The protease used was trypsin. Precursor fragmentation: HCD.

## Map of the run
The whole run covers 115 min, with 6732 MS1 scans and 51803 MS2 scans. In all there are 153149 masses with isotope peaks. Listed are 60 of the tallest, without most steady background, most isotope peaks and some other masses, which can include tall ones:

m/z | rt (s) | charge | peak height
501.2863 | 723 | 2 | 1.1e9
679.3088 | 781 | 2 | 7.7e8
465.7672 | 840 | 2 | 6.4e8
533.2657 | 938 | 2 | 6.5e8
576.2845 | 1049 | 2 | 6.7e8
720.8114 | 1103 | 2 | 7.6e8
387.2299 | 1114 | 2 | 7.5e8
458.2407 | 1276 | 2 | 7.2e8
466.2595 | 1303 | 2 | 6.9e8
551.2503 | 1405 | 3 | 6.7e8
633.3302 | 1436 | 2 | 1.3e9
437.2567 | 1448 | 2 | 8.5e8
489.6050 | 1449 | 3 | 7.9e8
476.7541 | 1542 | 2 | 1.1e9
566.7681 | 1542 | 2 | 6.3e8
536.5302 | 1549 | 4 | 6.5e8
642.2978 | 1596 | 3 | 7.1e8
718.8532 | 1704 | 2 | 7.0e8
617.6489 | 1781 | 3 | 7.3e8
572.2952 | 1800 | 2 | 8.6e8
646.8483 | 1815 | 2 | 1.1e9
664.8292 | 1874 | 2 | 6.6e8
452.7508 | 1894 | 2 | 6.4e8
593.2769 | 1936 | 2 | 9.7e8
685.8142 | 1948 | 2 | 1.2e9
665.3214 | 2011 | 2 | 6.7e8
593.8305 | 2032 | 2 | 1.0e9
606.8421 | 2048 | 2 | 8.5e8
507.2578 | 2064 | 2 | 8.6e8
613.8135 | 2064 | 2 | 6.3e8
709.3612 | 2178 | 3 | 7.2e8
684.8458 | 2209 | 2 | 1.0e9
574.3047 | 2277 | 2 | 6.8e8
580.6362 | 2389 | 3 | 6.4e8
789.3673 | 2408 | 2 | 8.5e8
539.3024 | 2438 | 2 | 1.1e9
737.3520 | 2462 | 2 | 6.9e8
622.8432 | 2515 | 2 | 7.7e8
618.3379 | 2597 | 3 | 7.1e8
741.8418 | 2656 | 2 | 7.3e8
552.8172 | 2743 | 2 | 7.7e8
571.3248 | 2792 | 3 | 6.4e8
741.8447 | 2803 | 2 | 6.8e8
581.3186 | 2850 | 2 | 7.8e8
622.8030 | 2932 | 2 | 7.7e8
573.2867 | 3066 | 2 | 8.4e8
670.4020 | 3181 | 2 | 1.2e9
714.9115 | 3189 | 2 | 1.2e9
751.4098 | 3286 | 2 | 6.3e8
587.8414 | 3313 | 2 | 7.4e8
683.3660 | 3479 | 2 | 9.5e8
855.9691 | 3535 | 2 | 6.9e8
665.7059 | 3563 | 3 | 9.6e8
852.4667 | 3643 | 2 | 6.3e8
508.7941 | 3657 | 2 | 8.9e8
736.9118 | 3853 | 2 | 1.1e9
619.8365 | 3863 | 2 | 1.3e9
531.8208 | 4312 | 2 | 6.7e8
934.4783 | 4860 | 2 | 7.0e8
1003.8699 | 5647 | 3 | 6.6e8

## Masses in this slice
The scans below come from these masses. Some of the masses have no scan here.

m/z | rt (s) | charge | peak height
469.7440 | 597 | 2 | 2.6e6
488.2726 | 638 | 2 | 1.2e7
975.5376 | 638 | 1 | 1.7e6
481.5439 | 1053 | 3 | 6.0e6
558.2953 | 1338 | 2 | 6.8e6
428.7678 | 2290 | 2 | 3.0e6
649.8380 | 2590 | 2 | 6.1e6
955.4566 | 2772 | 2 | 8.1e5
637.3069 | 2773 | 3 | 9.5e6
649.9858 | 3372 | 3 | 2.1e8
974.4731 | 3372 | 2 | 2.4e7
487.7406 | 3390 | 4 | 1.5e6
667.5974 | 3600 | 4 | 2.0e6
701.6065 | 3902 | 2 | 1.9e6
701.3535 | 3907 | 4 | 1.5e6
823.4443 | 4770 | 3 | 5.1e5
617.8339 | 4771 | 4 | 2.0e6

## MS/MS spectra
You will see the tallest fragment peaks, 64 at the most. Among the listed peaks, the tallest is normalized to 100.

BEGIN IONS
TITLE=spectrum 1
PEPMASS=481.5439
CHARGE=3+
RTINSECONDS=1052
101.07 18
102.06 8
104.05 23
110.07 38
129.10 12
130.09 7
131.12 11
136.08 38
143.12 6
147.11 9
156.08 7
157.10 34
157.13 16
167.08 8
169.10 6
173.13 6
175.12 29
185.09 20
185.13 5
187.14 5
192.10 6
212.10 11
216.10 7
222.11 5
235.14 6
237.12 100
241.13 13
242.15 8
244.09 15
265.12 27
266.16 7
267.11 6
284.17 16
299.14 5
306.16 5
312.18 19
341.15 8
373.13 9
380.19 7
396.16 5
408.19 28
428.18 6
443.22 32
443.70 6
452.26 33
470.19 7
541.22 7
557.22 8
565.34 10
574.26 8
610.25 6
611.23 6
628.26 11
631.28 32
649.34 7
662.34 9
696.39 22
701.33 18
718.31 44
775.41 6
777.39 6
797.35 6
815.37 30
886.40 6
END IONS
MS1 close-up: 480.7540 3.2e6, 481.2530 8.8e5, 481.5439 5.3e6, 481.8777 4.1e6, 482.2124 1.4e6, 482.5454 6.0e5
Top candidate: SPNEEAPSGMMHR
Estimated confidence: secure
Other contenders: none
Fragment assignments:
y6 718.31
immonium H 110.07
a2 157.10
y5 631.28
y3 443.22
y7 815.37
y1 175.12
y7(2+) 408.19
immonium M 104.05
b2 185.09
y2 312.18
int. NE 244.09
int. PN 212.10
b6 628.26
int. NEE 373.13
b2-H2O 167.08
int. PNE 341.15
b5 557.22
immonium E 102.06
y4 574.26
int. NE-CO 216.10
int. PNEEA 541.22
int. PNEE 470.19
y7-H2O 797.35
y8 886.40
b4 428.18
y8(2+) 443.70
b6-H2O 610.25
int. AP 169.10
b6-NH3 611.23
b3 299.14
y3(2+) 222.11

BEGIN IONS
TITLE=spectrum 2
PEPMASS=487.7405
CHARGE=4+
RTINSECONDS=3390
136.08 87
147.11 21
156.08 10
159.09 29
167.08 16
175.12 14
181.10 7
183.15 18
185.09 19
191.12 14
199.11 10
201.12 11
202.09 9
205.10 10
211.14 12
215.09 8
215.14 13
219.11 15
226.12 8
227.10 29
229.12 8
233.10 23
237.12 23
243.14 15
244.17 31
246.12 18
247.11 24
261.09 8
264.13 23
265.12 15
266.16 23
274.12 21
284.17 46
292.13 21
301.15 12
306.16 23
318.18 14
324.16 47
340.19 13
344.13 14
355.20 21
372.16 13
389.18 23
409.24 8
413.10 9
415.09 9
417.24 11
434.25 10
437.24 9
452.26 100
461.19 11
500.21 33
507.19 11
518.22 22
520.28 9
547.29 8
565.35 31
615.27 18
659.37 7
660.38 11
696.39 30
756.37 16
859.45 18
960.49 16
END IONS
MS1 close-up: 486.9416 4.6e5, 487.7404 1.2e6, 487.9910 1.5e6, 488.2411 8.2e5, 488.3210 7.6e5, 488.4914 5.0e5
Top candidate: QYPEPIEMTYMLPAHK
Estimated confidence: secure
Other contenders: none
Fragment assignments:
y4 452.26
immonium Y 136.08
int. PEP 324.16
y2 284.17
b4-H2O 500.21
y5 565.35
y6 696.39
int. PE 227.10
int. TY-H2O 247.11
b3 389.18
int. PAH 306.16
int. TY-CO 237.12
a2 264.13
int. MT 233.10
y2-H2O 266.16
b4 518.22
b2-H2O 274.12
y1 147.11
y3 355.20
b2 292.13
y7 859.45
int. PI-CO 183.15
b5 615.27
y8 960.49
int. IE 243.14
int. TY 265.12
int. IE-CO 215.14
y6-NH3(2+) 340.19
b3-NH3 372.16
int. PI 211.14
y4-H2O 434.25
int. PE-CO 199.11
int. MT-CO 205.10
int. EM 261.09
int. MT-H2O 215.09

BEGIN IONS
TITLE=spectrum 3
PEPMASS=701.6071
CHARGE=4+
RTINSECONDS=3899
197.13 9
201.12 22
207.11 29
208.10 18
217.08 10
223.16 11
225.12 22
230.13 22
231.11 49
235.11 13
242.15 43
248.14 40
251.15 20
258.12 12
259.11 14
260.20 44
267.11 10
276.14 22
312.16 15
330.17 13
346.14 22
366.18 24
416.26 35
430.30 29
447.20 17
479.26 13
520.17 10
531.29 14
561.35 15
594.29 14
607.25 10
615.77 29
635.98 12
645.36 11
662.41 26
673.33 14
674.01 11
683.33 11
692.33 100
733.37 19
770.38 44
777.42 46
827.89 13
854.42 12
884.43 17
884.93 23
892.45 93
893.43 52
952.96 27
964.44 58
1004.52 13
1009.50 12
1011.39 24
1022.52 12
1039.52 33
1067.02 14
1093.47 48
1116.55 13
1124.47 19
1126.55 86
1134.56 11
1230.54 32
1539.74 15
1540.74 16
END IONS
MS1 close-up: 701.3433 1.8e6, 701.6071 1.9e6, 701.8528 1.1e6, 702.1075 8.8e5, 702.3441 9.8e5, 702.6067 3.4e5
Top candidate: LQESLVDIHLDPVLHEAC(cam)AMDIQR via the M+1 peak
Estimated confidence: secure
Other contenders: none
Fragment assignments:
y8 964.44
y9 1093.47
y13(2+) 770.38
b2 242.15
y3 416.26
y10 1230.54
y10(2+) 615.77
y16(2+) 952.96
int. DIH 366.18
y15(2+) M+1 884.93
b2-NH3 225.12
y6 733.37
y15(2+) 884.43
y7(2+) 447.20
y13 M+1 1540.74
int. DPV 312.16
y13 1539.74
y18(2+) 1067.02
y17(3+) 673.33
y4 531.29
y14(2+) 827.89
int. ESL 330.17
y19(2+) 1116.55
int. DIHL 479.26
y17(2+) 1009.50
y22(3+) 854.42
y10-NH3(2+) 607.25

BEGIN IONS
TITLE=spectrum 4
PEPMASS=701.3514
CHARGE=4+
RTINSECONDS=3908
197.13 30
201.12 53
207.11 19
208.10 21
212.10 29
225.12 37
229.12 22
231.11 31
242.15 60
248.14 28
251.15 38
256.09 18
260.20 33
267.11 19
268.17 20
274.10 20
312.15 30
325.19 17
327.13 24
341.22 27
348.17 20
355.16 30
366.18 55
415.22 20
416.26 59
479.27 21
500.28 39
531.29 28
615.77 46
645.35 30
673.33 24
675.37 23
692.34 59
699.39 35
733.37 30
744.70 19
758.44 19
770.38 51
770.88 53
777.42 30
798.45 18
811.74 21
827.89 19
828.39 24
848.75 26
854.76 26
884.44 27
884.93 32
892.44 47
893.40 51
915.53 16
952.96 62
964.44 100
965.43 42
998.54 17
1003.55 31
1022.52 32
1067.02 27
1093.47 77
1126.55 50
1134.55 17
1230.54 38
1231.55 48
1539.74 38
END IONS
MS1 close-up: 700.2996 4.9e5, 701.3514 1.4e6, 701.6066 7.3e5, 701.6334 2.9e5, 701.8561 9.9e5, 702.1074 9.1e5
Top candidate: LQESLVDIHLDPVLHEAC(cam)AMDIQR
Estimated confidence: probable
Other contenders: none
Fragment assignments:
y8 964.44
y9 1093.47
y16(2+) 952.96
b2 242.15
y3 416.26
int. DIH 366.18
y13(2+) M+1 770.88
y13(2+) 770.38
y7 893.40
y10 M+1 1231.55
y10(2+) 615.77
y10 1230.54
y13 1539.74
b2-NH3 225.12
y15(2+) M+1 884.93
y6 733.37
int. DPV 312.15
y4 531.29
y15(2+) 884.44
y18(2+) 1067.02
y14(2+) M+1 828.39
y17(3+) 673.33
int. DIHL 479.27
int. SLVD 415.22
y14(2+) 827.89
y19(3+) 744.70

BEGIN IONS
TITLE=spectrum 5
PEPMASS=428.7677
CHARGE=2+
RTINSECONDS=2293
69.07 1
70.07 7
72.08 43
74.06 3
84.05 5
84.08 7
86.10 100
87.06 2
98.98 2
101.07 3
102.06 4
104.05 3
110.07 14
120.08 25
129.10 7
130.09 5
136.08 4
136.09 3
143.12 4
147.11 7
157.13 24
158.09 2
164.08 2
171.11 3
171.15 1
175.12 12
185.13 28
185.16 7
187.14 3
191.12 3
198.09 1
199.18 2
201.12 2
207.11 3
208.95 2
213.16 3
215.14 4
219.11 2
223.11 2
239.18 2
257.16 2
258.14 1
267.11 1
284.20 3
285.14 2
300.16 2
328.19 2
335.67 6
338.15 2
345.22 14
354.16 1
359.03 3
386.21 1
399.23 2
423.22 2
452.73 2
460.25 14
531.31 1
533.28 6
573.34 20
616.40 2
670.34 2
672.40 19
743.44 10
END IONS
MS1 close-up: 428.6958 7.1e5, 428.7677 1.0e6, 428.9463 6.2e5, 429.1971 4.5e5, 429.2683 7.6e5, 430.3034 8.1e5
Top candidate: LAVLDAVR
Estimated confidence: secure
Other contenders: none
Fragment assignments:
immonium L/I 86.10
immonium V 72.08
b2 185.13
a2 157.13
y5 573.34
y6 672.40
y4 460.25
y3 345.22
y1 175.12
y7 743.44
int. VL-CO 185.16
int. AV-CO 143.12
b3 284.20
int. VL 213.16
int. AV 171.11
y1-NH3 158.09
int. LDA 300.16
y2-NH3 257.16
y6-NH3(2+) 328.19
int. AVLD 399.23

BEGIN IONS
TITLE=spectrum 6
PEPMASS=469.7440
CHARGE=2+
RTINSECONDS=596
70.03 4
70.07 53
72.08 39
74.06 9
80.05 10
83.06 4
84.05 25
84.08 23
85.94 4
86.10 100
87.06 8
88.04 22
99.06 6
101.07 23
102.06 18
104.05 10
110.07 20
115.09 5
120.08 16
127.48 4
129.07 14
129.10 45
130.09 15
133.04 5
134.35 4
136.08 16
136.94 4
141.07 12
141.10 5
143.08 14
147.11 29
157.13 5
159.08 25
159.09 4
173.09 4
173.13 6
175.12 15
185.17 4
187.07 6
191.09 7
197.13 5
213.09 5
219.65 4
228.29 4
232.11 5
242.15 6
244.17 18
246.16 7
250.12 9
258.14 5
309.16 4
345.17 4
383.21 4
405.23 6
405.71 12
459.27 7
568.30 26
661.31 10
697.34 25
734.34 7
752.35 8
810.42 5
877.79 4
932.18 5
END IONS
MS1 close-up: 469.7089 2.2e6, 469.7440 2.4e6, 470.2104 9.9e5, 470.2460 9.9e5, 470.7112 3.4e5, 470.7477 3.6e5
Top candidate: GALEGQHAR
Estimated confidence: secure
Other contenders: none
Fragment assignments:
immonium L/I 86.10
y5 568.30
y6 697.34
immonium E-H2O 84.05
a2 101.07
immonium H 110.07
immonium E 102.06
y1 175.12
b2 129.07
y7(2+) 405.71
y2 246.16
b3 242.15
y7 810.42
y3 383.21

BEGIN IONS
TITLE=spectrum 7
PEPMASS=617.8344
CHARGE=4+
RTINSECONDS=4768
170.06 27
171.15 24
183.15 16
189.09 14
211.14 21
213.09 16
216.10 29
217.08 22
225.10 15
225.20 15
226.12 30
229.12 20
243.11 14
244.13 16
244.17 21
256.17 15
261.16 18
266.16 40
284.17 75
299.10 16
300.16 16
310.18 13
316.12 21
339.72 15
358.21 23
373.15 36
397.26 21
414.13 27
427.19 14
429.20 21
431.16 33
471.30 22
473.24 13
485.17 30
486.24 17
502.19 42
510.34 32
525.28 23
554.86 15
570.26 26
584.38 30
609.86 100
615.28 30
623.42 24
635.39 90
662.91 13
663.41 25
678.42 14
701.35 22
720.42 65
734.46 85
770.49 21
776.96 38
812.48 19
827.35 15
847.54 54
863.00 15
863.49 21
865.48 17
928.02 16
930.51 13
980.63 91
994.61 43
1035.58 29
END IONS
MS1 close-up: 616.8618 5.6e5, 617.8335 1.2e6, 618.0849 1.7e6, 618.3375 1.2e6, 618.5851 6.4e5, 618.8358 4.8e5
Top candidate: WEDAIETALDTDKPIFLLIHK
Estimated confidence: secure
Other contenders: none
Fragment assignments:
y8 980.63
y2 284.17
y12(2+) 720.42
b4 502.19
y2-H2O 266.16
y13(2+) 776.96
b3 431.16
y4 510.34
b5 615.28
int. PIFLL 584.38
y5 623.42
int. PIF 358.21
int. PIFL 471.30
y6 770.49
y3 397.26
int. EDAI 429.20
y14(2+) 812.48
int. DAI 300.16
b7-H2O 827.35
y15(2+) 863.00
y9(2+) 554.86
y11(2+) 662.91

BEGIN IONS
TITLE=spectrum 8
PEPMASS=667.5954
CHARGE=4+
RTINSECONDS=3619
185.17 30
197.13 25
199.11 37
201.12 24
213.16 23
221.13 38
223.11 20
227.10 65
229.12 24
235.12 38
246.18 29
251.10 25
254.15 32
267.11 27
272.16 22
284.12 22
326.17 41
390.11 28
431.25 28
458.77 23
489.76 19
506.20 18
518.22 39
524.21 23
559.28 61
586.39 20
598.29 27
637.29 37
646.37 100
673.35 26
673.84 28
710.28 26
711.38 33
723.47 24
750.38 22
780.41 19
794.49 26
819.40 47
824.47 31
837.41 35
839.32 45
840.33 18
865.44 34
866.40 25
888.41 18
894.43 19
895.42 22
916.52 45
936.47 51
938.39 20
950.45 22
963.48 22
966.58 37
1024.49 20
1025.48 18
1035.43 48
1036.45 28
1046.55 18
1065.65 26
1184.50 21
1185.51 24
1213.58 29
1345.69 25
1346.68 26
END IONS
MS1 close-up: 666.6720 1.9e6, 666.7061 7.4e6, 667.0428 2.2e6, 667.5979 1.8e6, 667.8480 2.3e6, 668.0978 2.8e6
Top candidate: YSPHLLLC(cam)NDYPEVTAAHVVAAVK
Estimated confidence: probable
Other contenders: none
Fragment assignments:
y13(2+) 646.37
int. PEV 326.17
y10 966.58
b6 711.38
int. VTA-H2O 254.15
b7 824.47
b10 1213.58
y2 246.18
int. C(cam)ND 390.11
y13(3+) 431.25
b5 598.29
y8 794.49
y11 1065.65
b2 251.10
int. VTA 272.16
a2 223.11
y6 586.39

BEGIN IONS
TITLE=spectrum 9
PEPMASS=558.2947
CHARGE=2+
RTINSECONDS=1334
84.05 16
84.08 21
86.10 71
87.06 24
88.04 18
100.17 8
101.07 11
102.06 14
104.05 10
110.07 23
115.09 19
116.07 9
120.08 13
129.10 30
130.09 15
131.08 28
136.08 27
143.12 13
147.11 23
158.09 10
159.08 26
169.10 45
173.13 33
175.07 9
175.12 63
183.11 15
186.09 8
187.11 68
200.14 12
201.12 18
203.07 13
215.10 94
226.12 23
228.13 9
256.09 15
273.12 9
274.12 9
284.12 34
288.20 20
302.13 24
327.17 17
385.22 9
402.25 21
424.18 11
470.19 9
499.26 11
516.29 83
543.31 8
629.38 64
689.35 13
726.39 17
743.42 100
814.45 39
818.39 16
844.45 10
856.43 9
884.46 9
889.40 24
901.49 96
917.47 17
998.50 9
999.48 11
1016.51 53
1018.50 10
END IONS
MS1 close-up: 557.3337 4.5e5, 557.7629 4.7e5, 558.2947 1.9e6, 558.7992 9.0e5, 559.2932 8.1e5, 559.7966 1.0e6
Top candidate: VDSANLNNIR
Estimated confidence: secure
Other contenders: none
Fragment assignments:
y6 743.42
y8 901.49
b2 215.10
y4 516.29
immonium L/I 86.10
a2 187.11
y5 629.38
y1 175.12
y9 1016.51
y7 814.45
b3-H2O 284.12
int. SA-CO 131.08
int. SA 159.08
immonium N 87.06
b3 302.13
y3 402.25
y2 288.20
immonium D 88.04
y6-NH3 726.39
int. DS 203.07
int. NL-CO 200.14
y9-NH3 999.48
y4-NH3 499.26
y1-NH3 158.09
y8-NH3 884.46
int. NL 228.13
b5-NH3 470.19
y9-H2O 998.50
y3-NH3 385.22
int. DS-CO 175.07
int. SAN 273.12
int. AN 186.09

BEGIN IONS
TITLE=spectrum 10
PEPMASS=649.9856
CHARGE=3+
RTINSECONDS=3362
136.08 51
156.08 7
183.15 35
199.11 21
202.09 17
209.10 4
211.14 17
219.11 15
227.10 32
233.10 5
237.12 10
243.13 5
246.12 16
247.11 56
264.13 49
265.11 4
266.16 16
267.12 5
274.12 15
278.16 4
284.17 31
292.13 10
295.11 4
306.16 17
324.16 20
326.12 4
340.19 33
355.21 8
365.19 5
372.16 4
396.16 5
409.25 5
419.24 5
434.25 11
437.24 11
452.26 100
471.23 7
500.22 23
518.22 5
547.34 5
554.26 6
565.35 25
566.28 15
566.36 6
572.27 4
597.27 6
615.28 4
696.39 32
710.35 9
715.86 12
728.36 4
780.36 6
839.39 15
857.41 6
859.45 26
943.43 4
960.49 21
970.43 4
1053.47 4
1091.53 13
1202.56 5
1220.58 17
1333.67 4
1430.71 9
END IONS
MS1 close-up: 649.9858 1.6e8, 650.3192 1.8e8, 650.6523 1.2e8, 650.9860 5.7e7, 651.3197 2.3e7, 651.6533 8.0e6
The same neutral mass as scan 2, in a different charge state and at about the same time. The peaks in common include scan 2's b5, y2, y3, y4, y5, y6, y7 and y8.
Top candidate: QYPEPIEMTYMLPAHK
Estimated confidence: secure
Other contenders: none
Fragment assignments:
y4 452.26
immonium Y 136.08
a2 264.13
int. PI-CO 183.15
y6-NH3(2+) 340.19
y6 696.39
int. PE 227.10
y2 284.17
y7 859.45
y5 565.35
b4-H2O 500.22
int. PE-CO 199.11
y8 960.49
y10 1220.58
int. PAH 306.16
int. PI 211.14
y2-H2O 266.16
b2-H2O 274.12
b7-H2O 839.39
y9 1091.53
y12(2+) 715.86
int. PEPI 437.24
y4-H2O 434.25
b2 292.13
y12 1430.71
b6-H2O 710.35
y3 355.21
int. PIEM 471.23
b7 857.41
b5-H2O 597.27
int. LPAH 419.24
int. MT 233.10
b4 518.22
int. MTY 396.16
y10-H2O 1202.56
int. IE 243.13
int. YM-CO 267.12
int. PIEMT 572.27
int. AH 209.10
b5 615.28
b6 728.36
b3-NH3 372.16
int. YM 295.11
b8-H2O 970.43
y11 1333.67

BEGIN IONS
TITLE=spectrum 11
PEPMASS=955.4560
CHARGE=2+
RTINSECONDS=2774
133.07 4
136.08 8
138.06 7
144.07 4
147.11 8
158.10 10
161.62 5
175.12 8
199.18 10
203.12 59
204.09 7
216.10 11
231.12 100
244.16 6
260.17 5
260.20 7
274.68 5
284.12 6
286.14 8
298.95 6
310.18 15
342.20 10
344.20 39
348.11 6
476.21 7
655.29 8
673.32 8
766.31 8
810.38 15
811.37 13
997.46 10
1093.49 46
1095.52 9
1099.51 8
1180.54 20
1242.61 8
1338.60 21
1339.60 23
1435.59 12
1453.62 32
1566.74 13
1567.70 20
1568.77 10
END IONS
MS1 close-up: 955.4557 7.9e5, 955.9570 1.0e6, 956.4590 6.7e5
Top candidate: MVILDGTSPGEHSFEYK
Estimated confidence: secure
Other contenders: none
Fragment assignments:
b2 231.12
a2 203.12
y9 1093.49
b3 344.20
y13 1453.62
y12 M+1 1339.60
y12 1338.60
y10 1180.54
y6 810.38
y2 310.18
y14 1566.74
y13-H2O 1435.59
int. ILD 342.20
y5 673.32
int. LDG 286.14
immonium Y 136.08
y1 147.11
int. PGE 284.12

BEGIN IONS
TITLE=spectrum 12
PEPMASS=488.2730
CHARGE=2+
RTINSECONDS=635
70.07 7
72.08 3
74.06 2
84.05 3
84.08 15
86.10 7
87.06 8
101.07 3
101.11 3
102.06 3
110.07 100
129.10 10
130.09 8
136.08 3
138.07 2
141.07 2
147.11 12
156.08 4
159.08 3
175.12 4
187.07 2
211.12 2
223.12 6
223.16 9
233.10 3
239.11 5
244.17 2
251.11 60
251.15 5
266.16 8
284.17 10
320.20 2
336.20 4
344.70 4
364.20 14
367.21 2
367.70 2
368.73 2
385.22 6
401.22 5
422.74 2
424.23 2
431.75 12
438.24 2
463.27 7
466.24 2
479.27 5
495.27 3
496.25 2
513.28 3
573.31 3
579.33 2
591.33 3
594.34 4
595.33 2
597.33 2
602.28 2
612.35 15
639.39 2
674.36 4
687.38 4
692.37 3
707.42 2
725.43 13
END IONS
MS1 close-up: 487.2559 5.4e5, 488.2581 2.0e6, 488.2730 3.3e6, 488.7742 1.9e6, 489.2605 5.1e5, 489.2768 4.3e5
Top candidate: (ac)-AHIVQTHK
Estimated confidence: secure
Other contenders: none
Fragment assignments:
immonium H 110.07
b2 251.11
immonium K-NH3 84.08
y5 612.35
b3 364.20
y6 725.43
y1 147.11
y7(2+) 431.75
y1-H2O 129.10
y2 284.17
int. HI-CO 223.16
y1-NH3 130.09
y2-H2O 266.16
b4 463.27
immonium L/I 86.10
y3 385.22
a2 223.12
int. HI 251.15
p-H2O(2+) 479.27
int. TH 239.11
a3 336.20
b6-H2O 674.36
y5-H2O 594.34
y4 513.28
b5-H2O 573.31
b2-H2O 233.10
immonium Q-NH3 84.05
b5 591.33
immonium V 72.08
y4-H2O 495.27
immonium Q 101.07
immonium K 101.11
b6 692.37
immonium T 74.06
int. VQTH 466.24
y6-H2O 707.42
y4-NH3 496.25
y7-H2O(2+) 422.74
int. TH-CO 211.12
y3-H2O 367.21

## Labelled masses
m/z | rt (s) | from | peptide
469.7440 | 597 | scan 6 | GALEGQHAR
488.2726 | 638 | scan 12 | (ac)-AHIVQTHK
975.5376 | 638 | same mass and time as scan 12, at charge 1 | (ac)-AHIVQTHK
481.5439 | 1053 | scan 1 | SPNEEAPSGMMHR
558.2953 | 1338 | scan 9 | VDSANLNNIR
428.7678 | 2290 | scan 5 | LAVLDAVR
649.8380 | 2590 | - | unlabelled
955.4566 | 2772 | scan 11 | MVILDGTSPGEHSFEYK
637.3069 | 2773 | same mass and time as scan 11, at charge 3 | MVILDGTSPGEHSFEYK
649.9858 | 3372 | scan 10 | QYPEPIEMTYMLPAHK
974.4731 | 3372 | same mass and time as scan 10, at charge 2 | QYPEPIEMTYMLPAHK
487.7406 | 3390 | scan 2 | QYPEPIEMTYMLPAHK
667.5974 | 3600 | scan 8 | YSPHLLLC(cam)NDYPEVTAAHVVAAVK
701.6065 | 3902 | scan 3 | LQESLVDIHLDPVLHEAC(cam)AMDIQR via the M+1 peak
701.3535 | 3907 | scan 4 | LQESLVDIHLDPVLHEAC(cam)AMDIQR
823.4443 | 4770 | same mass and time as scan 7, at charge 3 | WEDAIETALDTDKPIFLLIHK
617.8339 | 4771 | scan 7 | WEDAIETALDTDKPIFLLIHK